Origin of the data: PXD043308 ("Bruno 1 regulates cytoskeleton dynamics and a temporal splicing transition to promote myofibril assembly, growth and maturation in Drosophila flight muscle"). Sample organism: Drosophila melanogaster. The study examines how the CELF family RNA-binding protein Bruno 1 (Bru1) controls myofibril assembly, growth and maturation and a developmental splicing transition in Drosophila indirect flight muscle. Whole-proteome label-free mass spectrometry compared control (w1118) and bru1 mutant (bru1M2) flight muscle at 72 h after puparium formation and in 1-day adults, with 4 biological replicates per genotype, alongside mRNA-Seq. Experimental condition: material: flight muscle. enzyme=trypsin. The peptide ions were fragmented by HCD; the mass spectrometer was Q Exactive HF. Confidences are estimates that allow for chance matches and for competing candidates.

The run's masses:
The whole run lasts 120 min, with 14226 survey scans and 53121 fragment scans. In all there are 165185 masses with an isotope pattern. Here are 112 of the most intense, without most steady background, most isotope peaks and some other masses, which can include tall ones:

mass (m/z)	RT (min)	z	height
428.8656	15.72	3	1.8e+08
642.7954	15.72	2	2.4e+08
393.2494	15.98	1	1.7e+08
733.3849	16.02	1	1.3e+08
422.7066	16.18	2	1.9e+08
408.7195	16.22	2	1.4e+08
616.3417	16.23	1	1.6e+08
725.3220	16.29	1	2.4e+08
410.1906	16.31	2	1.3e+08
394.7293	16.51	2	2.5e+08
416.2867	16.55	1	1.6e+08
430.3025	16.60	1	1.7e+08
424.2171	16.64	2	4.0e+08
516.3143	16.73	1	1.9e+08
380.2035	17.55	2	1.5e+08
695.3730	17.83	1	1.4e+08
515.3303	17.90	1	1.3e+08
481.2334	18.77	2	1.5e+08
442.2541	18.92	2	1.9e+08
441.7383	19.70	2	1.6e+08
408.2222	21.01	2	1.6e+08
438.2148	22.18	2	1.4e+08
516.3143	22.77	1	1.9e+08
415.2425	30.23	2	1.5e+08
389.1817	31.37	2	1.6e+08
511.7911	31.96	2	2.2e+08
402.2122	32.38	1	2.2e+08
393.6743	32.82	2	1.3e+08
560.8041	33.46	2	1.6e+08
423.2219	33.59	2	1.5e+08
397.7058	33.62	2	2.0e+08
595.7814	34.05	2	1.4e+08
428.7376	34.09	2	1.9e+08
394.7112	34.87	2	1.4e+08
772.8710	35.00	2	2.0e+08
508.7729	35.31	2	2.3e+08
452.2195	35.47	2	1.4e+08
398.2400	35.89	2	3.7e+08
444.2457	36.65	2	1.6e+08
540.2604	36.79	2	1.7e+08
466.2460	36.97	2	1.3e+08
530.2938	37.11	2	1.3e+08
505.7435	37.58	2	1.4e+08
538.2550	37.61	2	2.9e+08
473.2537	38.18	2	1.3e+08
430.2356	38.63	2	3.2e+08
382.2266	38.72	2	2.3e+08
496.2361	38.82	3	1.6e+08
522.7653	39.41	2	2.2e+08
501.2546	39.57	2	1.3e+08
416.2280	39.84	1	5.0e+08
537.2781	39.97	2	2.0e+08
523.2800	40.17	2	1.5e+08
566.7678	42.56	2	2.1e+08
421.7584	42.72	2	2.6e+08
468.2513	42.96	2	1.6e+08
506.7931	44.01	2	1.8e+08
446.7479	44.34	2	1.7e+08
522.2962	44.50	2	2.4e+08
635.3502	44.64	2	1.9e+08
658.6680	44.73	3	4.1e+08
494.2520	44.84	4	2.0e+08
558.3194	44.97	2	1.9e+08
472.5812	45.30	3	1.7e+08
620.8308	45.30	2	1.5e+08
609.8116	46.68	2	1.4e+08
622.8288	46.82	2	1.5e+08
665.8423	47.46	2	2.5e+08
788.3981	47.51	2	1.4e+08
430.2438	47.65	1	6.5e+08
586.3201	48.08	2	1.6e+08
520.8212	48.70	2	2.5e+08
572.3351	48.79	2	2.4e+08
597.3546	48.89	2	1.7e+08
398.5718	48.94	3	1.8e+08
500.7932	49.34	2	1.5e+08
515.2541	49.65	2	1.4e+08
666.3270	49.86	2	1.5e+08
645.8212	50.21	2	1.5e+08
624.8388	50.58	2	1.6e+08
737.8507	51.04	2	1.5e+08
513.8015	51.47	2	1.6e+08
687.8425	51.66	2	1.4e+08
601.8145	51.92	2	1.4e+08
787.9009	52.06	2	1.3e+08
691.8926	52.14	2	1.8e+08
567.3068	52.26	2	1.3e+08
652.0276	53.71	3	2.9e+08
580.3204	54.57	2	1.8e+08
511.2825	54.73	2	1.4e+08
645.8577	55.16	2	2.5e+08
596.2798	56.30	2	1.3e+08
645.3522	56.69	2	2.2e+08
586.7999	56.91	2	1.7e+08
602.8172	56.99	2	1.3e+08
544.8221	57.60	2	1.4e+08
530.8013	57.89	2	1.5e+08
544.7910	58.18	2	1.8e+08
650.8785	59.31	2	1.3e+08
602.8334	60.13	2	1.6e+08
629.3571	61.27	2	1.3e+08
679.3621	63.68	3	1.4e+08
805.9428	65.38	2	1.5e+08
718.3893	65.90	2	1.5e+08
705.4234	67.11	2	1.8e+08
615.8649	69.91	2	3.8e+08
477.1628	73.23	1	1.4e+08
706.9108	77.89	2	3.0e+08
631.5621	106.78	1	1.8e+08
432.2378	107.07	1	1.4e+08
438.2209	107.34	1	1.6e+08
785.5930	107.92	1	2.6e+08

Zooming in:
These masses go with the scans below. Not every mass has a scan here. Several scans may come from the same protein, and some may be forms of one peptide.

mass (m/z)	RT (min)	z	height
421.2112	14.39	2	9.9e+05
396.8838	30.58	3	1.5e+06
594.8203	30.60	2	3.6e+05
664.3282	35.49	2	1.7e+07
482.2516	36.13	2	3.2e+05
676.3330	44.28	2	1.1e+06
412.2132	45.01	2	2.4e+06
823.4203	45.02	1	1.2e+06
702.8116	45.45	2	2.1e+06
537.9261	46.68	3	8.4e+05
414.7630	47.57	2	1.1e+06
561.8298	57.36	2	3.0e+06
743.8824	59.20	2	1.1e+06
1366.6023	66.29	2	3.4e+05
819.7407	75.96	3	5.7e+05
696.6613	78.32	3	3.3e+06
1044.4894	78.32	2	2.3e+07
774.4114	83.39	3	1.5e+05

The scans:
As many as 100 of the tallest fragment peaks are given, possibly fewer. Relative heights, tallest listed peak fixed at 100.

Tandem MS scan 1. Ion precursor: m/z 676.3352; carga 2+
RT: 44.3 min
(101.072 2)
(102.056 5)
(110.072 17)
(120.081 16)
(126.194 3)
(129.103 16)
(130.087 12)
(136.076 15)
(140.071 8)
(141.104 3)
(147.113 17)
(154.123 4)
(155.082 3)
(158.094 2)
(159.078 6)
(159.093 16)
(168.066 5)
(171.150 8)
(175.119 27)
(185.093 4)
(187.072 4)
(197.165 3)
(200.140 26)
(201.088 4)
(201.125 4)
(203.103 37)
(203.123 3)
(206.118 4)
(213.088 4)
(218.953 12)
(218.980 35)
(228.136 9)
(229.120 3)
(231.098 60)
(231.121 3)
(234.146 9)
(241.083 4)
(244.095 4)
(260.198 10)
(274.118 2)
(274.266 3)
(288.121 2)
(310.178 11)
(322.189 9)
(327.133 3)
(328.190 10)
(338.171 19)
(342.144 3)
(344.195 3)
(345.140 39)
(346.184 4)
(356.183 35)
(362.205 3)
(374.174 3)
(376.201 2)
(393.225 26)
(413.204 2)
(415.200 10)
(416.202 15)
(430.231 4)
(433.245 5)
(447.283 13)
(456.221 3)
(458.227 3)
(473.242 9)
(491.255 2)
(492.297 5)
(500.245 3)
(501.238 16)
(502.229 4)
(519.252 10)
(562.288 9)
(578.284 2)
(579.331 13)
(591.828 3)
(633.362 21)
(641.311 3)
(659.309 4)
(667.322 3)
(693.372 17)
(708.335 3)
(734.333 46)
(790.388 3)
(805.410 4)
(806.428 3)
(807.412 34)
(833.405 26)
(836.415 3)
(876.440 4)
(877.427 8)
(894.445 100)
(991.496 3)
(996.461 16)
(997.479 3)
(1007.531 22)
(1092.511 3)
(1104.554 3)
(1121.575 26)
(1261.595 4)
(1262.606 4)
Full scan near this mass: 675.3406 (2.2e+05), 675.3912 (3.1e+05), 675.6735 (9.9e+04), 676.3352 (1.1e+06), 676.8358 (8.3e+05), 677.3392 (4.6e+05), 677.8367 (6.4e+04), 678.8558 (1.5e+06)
Assignments:
immonium E 102.056
immonium F 120.081
y1-NH3 158.094
y1 175.119
int. NL-CO 200.140
int. LS 201.125
a2 203.103
b2-H2O 213.088
int. NL 228.136
b2 231.098
int. EN 244.095
y2 322.189
b3-H2O 327.133
b3 345.140
y3-NH3 376.201
y3 393.225
a4 430.231
b4 458.227
y4 492.297
y5 579.331
b6 659.309
prec-H2O++ 667.322
y6 693.372
y7-NH3 790.388
y7 807.412
y8-H2O 876.440
y8-NH3 877.427
y8 894.445
y9 1007.531
y10-NH3 1104.554
y10 1121.575
Top candidate: TENLSNNSVAFR (0.99)
Protein: Vesicle-associated membrane protein 7 (Vamp7, Q7JYX5)

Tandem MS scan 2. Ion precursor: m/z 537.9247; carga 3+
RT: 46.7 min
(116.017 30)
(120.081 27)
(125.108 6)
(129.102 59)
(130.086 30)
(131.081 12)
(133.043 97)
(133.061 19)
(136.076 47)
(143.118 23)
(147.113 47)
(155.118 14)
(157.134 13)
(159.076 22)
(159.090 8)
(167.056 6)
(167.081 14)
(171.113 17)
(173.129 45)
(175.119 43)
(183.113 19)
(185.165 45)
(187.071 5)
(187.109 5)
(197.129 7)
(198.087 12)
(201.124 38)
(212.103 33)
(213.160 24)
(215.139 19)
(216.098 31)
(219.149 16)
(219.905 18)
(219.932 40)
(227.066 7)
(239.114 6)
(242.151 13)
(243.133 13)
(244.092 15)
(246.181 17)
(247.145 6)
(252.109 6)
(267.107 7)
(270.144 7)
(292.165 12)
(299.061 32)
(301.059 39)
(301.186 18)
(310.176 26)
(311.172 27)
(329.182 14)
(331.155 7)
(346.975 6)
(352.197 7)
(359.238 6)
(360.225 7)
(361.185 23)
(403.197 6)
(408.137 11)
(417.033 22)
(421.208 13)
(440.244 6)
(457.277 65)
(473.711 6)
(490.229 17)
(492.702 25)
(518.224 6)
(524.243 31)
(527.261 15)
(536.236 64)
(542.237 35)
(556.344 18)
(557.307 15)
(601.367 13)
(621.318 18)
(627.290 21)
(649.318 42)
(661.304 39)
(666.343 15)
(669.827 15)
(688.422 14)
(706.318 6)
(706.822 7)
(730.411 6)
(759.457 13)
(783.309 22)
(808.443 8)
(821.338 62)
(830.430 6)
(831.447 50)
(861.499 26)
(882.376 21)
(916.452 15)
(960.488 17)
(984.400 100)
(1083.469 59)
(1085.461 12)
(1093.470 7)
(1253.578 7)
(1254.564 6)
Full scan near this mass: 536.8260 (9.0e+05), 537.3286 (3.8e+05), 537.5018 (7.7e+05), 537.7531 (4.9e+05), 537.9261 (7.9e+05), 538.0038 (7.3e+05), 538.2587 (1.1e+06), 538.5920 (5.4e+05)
Assignments:
immonium C(cam) 133.043
immonium Y 136.076
a2 173.129
y1 175.119
b2-H2O 183.113
int. SAG-H2O 198.087
b2 201.124
int. SAG 216.098
int. AGL 242.151
b3-H2O 270.144
int. SAGL 329.182
y5++ 331.155
y3 361.185
y7++ 492.702
y4 524.243
y8++ 542.237
y10++ 627.290
y5 661.304
y12++ 706.318
y12++ M+1 706.822
y6 821.338
y7 984.400
y8 1083.469
y10 1253.578
Top candidate: LSSAGLVYC(+57.02)HYGER (0.99)
Protein: LD44814p (CG11980, Q8MQQ5)
Apparently also in the isolation window: KYEDIC(+57.02)PSTHNMDVPNVK, charge 4, m/z 537.50; its peaks: y1 147.113, y2 246.181, b2 292.165, y3 360.225, b3 421.208, y4 457.277, b4 536.236, y5 556.344, b5 649.318, y8 916.452

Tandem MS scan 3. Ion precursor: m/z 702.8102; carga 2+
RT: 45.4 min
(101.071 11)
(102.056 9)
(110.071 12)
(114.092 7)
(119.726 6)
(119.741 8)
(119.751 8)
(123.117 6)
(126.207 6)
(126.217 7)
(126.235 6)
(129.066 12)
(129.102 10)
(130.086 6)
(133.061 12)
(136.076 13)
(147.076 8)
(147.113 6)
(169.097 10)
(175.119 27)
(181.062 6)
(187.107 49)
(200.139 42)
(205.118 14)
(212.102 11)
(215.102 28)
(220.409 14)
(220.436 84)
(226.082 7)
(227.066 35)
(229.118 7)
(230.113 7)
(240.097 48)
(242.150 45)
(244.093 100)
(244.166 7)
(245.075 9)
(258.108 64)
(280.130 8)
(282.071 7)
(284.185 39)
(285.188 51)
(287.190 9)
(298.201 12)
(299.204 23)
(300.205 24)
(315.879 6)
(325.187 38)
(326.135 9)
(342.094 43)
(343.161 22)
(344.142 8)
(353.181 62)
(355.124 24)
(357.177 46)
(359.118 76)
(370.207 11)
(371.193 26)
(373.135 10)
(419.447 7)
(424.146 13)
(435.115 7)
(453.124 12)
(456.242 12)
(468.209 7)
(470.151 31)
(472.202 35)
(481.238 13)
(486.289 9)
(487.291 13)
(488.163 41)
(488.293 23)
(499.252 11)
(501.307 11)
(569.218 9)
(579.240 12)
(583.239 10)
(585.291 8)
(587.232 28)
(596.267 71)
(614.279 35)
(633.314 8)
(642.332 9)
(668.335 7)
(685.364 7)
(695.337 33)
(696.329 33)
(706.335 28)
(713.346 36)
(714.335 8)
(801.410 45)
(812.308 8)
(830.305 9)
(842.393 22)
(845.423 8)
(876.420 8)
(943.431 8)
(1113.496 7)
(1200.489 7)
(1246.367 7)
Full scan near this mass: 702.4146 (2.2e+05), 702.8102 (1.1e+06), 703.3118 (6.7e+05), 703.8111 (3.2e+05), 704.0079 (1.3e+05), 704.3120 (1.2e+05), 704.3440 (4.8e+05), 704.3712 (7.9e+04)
Assignments:
immonium Q 101.071
a1 102.056
y2-H2O 187.107
y2 205.118
a2 230.113
b2-H2O 240.097
b2 258.108
int. QDV 343.161
b3-H2O 353.181
int. EDQ-H2O 355.124
int. IQD 357.177
int. DQD 359.118
int. QIQ 370.207
b3 371.193
int. EDQ 373.135
int. IQDV 456.242
int. QDVE 472.202
b4-H2O 481.238
int. EDQD 488.163
b4 499.252
b5-H2O 596.267
b5 614.279
b6-H2O 695.337
b6 713.346
b7 842.393
b10 1200.489
Top candidate: EQIQDVEDQDVS (0.99)
Protein: 14-3-3 protein epsilon (14-3-3epsilon, P92177)

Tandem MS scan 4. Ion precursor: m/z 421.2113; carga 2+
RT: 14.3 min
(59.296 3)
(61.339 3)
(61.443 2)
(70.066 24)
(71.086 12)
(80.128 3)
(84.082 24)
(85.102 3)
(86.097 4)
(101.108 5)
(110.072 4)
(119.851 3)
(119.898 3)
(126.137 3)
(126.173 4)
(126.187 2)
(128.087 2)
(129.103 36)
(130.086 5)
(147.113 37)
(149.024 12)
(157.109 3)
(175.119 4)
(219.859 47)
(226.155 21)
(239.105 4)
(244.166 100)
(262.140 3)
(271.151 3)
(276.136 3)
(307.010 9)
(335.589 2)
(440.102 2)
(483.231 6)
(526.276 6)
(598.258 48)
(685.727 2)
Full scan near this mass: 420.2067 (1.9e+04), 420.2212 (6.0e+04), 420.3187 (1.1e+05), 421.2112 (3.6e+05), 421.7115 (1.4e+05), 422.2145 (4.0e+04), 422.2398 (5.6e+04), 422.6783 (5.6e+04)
Assignments:
immonium P 70.066
immonium K-NH3 84.082
immonium K 101.108
y1-H2O 129.103
y1-NH3 130.086
y1 147.113
y2-H2O 226.155
y2 244.166
b2 271.151
b4 483.231
b5 598.258
Top candidate: RNPDDPK (0.98)
Protein: Stress-induced-phosphoprotein 1 (Stip1, Q9VPN5)

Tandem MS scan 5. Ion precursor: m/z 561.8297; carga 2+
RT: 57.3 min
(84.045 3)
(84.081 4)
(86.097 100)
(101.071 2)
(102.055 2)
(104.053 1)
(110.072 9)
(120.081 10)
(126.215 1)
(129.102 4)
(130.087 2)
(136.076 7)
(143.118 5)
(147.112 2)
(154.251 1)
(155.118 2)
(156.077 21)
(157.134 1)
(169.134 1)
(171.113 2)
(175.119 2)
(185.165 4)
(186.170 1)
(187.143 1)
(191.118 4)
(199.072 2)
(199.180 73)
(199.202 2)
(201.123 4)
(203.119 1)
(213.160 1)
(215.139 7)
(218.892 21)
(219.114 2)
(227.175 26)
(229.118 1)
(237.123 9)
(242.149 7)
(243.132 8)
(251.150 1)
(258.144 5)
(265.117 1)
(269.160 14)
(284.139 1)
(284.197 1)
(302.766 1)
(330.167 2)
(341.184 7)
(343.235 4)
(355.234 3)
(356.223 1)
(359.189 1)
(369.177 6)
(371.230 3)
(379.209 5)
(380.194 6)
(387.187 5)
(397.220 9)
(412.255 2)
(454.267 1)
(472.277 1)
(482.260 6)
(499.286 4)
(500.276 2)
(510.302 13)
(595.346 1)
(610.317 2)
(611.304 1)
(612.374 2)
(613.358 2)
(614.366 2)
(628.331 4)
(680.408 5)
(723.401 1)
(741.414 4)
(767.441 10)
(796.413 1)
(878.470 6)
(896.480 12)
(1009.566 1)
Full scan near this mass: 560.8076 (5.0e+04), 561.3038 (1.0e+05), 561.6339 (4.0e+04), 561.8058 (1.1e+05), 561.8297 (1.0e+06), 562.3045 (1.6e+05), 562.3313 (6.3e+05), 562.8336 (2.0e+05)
Assignments:
immonium E-H2O 84.045
immonium L/I 86.097
immonium Q 101.071
immonium E 102.055
immonium H 110.072
int. GI-CO 143.118
y1 156.077
int. GI 171.113
a2 199.180
int. LE-CO 215.139
b2 227.175
int. IQ 242.149
int. LE 243.132
y2-H2O 251.150
int. SGI 258.144
y2 269.160
int. GII 284.197
int. LES 330.167
int. IIQ 355.234
int. SGII 371.230
y3-H2O 379.209
y3-NH3 380.194
int. LESG 387.187
y3 397.220
int. GIIQ 412.255
a5 472.277
b5-H2O 482.260
b5 500.276
y4 510.302
b6-H2O 595.346
b6 613.358
y6 680.408
y7 767.441
y8-H2O 878.470
y8 896.480
y9 1009.566
Top candidate: LLESGIIQIH (0.99)
Protein: Stress-induced-phosphoprotein 1 (Stip1, Q9VPN5)

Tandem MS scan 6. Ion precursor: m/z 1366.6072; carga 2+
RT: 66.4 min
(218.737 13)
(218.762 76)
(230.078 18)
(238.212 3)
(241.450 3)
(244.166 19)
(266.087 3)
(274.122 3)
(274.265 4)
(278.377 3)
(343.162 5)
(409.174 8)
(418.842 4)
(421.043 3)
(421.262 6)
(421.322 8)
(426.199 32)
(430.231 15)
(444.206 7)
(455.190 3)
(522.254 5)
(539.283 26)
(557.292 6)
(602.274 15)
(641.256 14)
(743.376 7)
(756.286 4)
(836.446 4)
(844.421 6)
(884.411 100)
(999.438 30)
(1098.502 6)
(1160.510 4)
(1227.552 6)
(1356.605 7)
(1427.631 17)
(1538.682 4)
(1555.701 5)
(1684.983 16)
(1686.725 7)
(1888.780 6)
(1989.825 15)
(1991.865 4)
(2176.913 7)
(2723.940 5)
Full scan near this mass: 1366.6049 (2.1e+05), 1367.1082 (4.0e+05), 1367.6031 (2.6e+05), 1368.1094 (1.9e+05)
Assignments:
b2 230.078
y2 244.166
b3 343.162
b4-H2O 426.199
y4 430.231
b4 444.206
int. PNAGD 455.190
b5-H2O 539.283
b5 557.292
y6 602.274
b6 743.376
b7 844.421
y9 884.411
y10 999.438
y11 1098.502
b10-NH3 1160.510
y12 1227.552
y13 1356.605
y14 1427.631
y15-NH3 1538.682
y15 1555.701
y16 1686.725
y18 1888.780
y19 1989.825
Top candidate: DNLTLWTSDMQAEEVDPNAGDGEPK (0.99)
Protein: 14-3-3 protein epsilon (14-3-3epsilon, P92177)

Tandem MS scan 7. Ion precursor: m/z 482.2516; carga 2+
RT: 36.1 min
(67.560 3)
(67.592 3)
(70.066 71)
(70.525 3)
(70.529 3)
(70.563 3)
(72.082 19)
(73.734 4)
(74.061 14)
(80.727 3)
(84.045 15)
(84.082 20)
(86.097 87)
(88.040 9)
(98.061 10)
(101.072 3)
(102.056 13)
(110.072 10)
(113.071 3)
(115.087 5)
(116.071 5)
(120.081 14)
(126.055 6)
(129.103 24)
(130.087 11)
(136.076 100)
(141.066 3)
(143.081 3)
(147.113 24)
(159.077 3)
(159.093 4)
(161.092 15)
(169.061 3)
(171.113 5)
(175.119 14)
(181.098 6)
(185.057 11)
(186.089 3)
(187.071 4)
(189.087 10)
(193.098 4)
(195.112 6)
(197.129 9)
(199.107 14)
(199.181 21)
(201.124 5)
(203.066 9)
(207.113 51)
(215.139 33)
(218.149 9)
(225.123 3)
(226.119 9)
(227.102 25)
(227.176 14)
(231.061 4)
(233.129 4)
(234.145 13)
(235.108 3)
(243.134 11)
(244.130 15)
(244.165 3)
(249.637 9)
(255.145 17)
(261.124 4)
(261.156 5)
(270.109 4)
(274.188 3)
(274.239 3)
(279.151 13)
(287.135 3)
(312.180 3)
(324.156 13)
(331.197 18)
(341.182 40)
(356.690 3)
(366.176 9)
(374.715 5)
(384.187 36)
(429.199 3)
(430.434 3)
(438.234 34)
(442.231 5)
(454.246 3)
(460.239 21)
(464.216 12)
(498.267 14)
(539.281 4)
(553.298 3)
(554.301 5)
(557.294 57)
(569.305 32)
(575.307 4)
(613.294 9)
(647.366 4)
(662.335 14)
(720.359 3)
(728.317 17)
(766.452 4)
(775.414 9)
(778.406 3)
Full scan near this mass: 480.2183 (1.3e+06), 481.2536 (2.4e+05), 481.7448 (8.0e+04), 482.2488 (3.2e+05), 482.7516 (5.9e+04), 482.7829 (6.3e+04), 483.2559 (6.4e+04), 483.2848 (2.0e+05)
Assignments:
immonium V 72.082
a1 74.061
immonium E-H2O 84.045
immonium K-NH3 84.082
immonium L/I 86.097
immonium E 102.056
y1-H2O 129.103
y1-NH3 130.087
y1 147.113
a2 161.092
b2 189.087
y2-NH3 201.124
y2 218.149
y5-H2O++ 279.151
int. EVEA 429.199
y5-H2O 557.294
y5 575.307
y6 662.335
y7 775.414
Top candidate: TSLSEVEAK (0.75) / ELYPPESK with an M+1 precursor (0.05)
Protein: Stress-induced-phosphoprotein 1 (Stip1, Q9VPN5), if the peptide is right

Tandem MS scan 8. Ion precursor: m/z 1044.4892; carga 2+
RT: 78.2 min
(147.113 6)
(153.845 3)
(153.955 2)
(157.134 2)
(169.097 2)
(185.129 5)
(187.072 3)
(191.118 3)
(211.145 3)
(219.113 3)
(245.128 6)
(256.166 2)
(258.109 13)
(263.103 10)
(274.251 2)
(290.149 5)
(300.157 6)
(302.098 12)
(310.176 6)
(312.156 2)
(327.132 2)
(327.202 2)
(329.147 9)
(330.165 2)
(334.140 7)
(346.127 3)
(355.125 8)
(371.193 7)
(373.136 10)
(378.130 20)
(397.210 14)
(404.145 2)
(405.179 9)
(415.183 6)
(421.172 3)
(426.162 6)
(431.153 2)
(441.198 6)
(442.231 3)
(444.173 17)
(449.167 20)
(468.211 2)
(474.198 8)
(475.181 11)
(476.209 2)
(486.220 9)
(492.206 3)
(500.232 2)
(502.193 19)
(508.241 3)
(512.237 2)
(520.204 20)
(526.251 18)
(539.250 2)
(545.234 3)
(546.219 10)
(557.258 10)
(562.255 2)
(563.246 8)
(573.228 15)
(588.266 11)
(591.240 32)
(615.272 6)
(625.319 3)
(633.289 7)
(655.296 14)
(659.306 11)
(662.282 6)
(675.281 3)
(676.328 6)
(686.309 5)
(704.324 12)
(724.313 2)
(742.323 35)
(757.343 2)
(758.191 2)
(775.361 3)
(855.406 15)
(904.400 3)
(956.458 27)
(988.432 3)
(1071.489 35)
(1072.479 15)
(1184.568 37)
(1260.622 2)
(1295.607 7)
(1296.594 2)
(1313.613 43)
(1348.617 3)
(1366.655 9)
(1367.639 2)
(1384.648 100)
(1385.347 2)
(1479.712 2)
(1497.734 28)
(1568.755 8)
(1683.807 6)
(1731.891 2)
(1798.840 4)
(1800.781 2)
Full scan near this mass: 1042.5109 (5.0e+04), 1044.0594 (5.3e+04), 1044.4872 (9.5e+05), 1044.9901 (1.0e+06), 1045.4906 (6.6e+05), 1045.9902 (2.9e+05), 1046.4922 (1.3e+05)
Assignments:
y1 147.113
int. AI-CO 157.134
int. AI 185.129
int. DA 187.072
int. AF-CO 191.118
int. AF 219.113
int. AIA 256.166
int. FD 263.103
b3 290.149
int. DAI 300.157
int. DDA 302.098
y2 310.176
int. LDT-H2O 312.156
int. LDT 330.165
int. AFD 334.140
int. SEE 346.127
int. DAIA 371.193
int. FDD 378.130
y3 397.210
b4 405.179
int. DDAI 415.183
int. AFDD 449.167
a5 492.206
b5-H2O 502.193
y4-H2O 508.241
b5 520.204
y4 526.251
a6 563.246
b6-H2O 573.228
b6 591.240
y5 655.296
a7 676.328
b7-H2O 686.309
b7 704.324
y6-H2O 724.313
y6 742.323
b8-H2O 757.343
b8 775.361
y7 855.406
b9 904.400
y8 956.458
y9 1071.489
y10 1184.568
y11-H2O 1295.607
y11-NH3 1296.594
y11 1313.613
y12-H2O 1366.655
y12-NH3 1367.639
y12 1384.648
y13-H2O 1479.712
y13 1497.734
y14 1568.755
y15 1683.807
y16 1798.840
Top candidate: AAFDDAIAELDTLSEESYK (0.99)
Protein: 14-3-3 protein epsilon (14-3-3epsilon, P92177)

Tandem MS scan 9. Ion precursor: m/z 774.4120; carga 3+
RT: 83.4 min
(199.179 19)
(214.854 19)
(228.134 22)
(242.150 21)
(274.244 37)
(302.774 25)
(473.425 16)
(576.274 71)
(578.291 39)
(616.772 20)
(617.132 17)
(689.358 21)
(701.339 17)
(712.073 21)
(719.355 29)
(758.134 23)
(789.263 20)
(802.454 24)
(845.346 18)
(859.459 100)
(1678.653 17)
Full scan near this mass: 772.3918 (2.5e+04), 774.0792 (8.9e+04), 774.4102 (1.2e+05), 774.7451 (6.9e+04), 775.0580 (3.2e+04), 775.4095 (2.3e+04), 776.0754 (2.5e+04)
Assignments: nothing assigned
Top candidate: not identified

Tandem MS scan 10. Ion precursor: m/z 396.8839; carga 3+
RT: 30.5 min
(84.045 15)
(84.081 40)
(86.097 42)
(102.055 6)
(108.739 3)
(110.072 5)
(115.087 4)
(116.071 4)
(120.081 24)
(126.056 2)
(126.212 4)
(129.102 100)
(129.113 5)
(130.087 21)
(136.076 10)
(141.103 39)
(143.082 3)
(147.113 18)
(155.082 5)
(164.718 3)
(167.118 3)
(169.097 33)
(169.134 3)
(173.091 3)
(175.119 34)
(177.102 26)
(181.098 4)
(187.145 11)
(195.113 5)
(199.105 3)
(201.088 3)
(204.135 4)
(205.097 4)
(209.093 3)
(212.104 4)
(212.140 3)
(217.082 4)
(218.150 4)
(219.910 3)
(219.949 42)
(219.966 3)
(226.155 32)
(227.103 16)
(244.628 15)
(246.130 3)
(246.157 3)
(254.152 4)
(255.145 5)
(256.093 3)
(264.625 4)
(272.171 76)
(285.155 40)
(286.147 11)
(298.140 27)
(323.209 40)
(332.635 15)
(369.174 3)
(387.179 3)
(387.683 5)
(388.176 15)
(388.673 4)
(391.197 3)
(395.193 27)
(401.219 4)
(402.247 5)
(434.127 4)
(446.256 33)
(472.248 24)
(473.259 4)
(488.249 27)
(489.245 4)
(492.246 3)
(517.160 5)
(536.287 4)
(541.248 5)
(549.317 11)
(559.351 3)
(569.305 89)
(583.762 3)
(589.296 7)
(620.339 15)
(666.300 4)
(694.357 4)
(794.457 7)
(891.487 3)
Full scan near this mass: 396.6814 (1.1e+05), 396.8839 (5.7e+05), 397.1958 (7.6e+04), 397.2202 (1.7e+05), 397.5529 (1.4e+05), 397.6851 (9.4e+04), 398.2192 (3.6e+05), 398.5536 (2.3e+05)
Assignments:
immonium E-H2O 84.045
immonium K-NH3 84.081
immonium E 102.055
immonium R 129.113
a2 141.103
b2 169.097
y1 175.119
y2-NH3 255.145
y2 272.171
y5++ 285.155
b3 298.140
int. PPK 323.209
b4 395.193
y3 401.219
y8++ 446.256
y4 472.248
b5 492.246
y5 569.305
b6 620.339
y7 794.457
Top candidate: PAEPPKPAEPR (0.99)
Protein: Stress-induced-phosphoprotein 1 (Stip1, Q9VPN5)

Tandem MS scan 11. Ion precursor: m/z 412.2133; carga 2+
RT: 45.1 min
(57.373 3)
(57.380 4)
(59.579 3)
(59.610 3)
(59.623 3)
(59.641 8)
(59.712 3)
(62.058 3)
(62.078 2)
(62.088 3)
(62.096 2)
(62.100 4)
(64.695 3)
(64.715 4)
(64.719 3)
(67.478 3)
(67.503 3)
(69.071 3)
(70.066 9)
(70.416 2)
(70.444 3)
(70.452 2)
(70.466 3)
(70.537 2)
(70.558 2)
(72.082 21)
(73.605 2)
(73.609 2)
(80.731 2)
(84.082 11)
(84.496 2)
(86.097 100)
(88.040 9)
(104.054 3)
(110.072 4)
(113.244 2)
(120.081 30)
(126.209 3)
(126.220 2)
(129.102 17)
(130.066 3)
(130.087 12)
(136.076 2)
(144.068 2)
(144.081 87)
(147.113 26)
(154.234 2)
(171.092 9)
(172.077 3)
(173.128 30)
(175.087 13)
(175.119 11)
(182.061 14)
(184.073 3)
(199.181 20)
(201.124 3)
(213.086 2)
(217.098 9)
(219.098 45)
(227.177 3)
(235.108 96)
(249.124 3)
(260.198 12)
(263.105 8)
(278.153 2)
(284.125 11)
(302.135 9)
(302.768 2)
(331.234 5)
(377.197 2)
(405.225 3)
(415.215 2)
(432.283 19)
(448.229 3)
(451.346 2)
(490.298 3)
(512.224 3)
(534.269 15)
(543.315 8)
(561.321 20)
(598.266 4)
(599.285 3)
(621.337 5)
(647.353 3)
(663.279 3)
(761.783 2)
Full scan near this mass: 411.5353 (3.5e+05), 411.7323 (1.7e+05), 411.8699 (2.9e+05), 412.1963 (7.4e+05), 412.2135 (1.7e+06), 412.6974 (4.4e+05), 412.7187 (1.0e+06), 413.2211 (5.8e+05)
Assignments:
immonium K-NH3 84.082
immonium L/I 86.097
a1 88.040
immonium F 120.081
y1-H2O 129.102
y1-NH3 130.087
y1 147.113
a2 235.108
y2 260.198
b2 263.105
int. ETA-H2O 284.125
int. ETA 302.135
y3 331.234
y4 432.283
y5-H2O 543.315
y5 561.321
Top candidate: DFETALK (0.98)
Protein: Stress-induced-phosphoprotein 1 (Stip1, Q9VPN5)

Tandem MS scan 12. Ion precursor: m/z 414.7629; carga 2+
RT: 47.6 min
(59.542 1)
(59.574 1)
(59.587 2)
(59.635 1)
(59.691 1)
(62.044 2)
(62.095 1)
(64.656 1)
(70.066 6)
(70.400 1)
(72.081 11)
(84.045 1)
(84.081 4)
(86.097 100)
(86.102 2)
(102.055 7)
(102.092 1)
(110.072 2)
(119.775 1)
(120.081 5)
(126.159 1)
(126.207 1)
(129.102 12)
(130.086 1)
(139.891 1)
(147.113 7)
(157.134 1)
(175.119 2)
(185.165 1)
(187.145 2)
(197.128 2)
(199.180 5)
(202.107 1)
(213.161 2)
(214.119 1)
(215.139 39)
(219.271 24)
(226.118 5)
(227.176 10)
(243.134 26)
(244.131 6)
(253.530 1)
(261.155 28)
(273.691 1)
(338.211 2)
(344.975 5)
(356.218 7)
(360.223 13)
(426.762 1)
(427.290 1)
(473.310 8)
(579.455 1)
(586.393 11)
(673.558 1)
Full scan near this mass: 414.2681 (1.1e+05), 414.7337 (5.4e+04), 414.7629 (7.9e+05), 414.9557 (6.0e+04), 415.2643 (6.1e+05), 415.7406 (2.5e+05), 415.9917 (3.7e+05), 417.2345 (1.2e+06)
Assignments:
immonium V 72.081
immonium E-H2O 84.045
immonium K-NH3 84.081
immonium L/I 86.097
immonium E 102.055
y1-H2O 129.102
y1-NH3 130.086
y1 147.113
int. LV-CO 185.165
int. LL-CO 199.180
int. LV 213.161
int. VN 214.119
a2 215.139
int. LL 227.176
b2 243.134
y2-NH3 244.131
y2 261.155
b3-H2O 338.211
b3 356.218
y3 360.223
y4 473.310
y5 586.393
Top candidate: LELLVNK (0.99)
Protein: Vesicle-associated membrane protein 7 (Vamp7, Q7JYX5)

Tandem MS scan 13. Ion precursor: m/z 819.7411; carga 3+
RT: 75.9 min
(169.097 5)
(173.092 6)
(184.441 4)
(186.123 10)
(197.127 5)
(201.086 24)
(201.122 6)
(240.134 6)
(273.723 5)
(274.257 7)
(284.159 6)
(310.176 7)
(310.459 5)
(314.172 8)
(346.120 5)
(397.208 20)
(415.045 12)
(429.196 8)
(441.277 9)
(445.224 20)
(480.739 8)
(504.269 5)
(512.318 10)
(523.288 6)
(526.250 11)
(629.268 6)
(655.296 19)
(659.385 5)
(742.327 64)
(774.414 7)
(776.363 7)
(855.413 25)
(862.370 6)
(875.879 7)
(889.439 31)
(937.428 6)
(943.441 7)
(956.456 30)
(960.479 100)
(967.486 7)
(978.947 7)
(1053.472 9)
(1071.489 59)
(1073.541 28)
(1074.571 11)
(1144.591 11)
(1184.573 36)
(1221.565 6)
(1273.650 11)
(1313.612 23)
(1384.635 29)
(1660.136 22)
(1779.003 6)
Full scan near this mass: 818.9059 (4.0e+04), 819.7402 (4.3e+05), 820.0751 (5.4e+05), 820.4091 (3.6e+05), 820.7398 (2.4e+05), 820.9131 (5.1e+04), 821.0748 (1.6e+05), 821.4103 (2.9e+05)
Against scan 8, this peptide measures about 369.24 Da heavier. Recurring here: that scan's y5, y6, y7, y8, y9, y10, y11 and y12. Shifted by that mass: scan 8's b3 to 659.385 (b6 here), b4 to 774.414 (b7 here), b5 to 889.439 (b8 here), b6 to 960.479 (b9 here), b8 to 1144.591 (b11 here).
Assignments:
int. AE-CO 173.092
int. AE 201.086
int. LS 201.122
y2 310.176
int. IAE 314.172
y3 397.208
int. AELD 429.196
b4 441.277
b8++ 445.224
b9++ 480.739
b5 512.318
y4 526.250
y5 655.296
b6 659.385
y6 742.327
b7 774.414
y14-NH3++ 776.363
y7 855.413
b8 889.439
b9-NH3 943.441
y8 956.456
b9 960.479
y9-H2O 1053.472
y9 1071.489
b11 1144.591
y10 1184.573
b12 1273.650
y11 1313.612
y12 1384.635
Top candidate: LAK(+57.02)AAFDDAIAELDTLSEESYK (0.50) / (+57.02)-LAKAAFDDAIAELDTLSEESYK (0.20)
Protein: 14-3-3 protein epsilon (14-3-3epsilon, P92177), if the peptide is right

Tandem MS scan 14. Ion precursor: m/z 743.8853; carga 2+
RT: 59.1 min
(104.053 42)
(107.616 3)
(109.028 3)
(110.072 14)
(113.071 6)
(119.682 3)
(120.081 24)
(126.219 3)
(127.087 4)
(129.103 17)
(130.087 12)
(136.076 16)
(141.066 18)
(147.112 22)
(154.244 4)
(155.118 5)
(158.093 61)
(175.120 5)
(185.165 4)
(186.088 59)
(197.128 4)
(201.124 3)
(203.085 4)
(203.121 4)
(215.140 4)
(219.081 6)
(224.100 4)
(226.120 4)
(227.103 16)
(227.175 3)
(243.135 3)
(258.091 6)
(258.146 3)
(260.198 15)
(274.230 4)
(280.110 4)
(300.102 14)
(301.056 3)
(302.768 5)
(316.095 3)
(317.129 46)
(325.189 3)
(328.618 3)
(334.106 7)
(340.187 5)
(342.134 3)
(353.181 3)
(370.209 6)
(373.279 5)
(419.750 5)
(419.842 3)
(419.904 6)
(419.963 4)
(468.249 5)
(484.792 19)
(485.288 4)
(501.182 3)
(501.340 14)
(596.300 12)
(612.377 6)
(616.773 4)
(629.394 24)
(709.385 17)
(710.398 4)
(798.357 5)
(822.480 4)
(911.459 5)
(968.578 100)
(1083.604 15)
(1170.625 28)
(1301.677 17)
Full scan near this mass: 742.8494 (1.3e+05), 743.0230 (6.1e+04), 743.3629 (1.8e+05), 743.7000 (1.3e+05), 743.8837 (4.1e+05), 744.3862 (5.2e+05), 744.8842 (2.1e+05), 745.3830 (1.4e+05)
Assignments:
immonium M 104.053
y1-H2O 129.103
y1-NH3 130.087
y1 147.112
a2 158.093
b2 186.088
int. AM 203.085
int. EI-CO 215.140
int. MS 219.081
int. PE 227.103
int. IL 227.175
int. EI 243.135
y2 260.198
b3-NH3 300.102
int. MSD-H2O 316.095
b3 317.129
int. MSD 334.106
int. PEI 340.187
int. IQQ 370.209
y3 373.279
int. PEIQ 468.249
y8++ 484.792
b5-H2O 501.182
y4 501.340
int. PEIQQ 596.300
y5-NH3 612.377
y5 629.394
int. PEIQQI 709.385
y8 968.578
y9 1083.604
y10 1170.625
y11 1301.677
Top candidate: NAMSDPEIQQILK (0.99)
Protein: Stress-induced-phosphoprotein 1 (Stip1, Q9VPN5)

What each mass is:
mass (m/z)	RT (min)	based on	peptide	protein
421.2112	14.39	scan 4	RNPDDPK	Stip1
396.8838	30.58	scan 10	PAEPPKPAEPR	Stip1
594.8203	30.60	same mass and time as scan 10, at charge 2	PAEPPKPAEPR	Stip1
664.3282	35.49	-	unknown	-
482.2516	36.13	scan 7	TSLSEVEAK (uncertain)	Stip1, if the peptide is right
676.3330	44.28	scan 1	TENLSNNSVAFR	Vamp7
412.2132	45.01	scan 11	DFETALK	Stip1
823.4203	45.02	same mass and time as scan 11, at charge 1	DFETALK	Stip1
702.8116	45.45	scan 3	EQIQDVEDQDVS	14-3-3epsilon
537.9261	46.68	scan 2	LSSAGLVYC(+57.02)HYGER	LD44814p (Q8MQQ5)
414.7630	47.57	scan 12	LELLVNK	Vamp7
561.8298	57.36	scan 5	LLESGIIQIH	Stip1
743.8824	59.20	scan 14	NAMSDPEIQQILK	Stip1
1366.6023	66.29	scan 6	DNLTLWTSDMQAEEVDPNAGDGEPK	14-3-3epsilon
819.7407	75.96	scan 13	LAK(+57.02)AAFDDAIAELDTLSEESYK (uncertain)	14-3-3epsilon, if the peptide is right
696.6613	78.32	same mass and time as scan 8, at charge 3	AAFDDAIAELDTLSEESYK	14-3-3epsilon
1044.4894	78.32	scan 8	AAFDDAIAELDTLSEESYK	14-3-3epsilon
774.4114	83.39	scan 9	unknown	-

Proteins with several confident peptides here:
- Scans 1 and 12: 2 peptides of Vesicle-associated membrane protein 7 (Vamp7, Q7JYX5). These scans cover residues 154-172 of its 218 residues.
- Scans 3, 6 and 8: 3 peptides of 14-3-3 protein epsilon (14-3-3epsilon, P92177). These scans cover residues 197-215 and 226-262 of its 262 residues. Scan 13 may belong here too.
- Scans 4, 5, 10, 11 and 14: 5 peptides of Stress-induced-phosphoprotein 1 (Stip1, Q9VPN5). These scans cover residues 151-161, 190-196, 339-345, 435-447 and 481-490 of its 490 residues. Scan 7 may belong here too.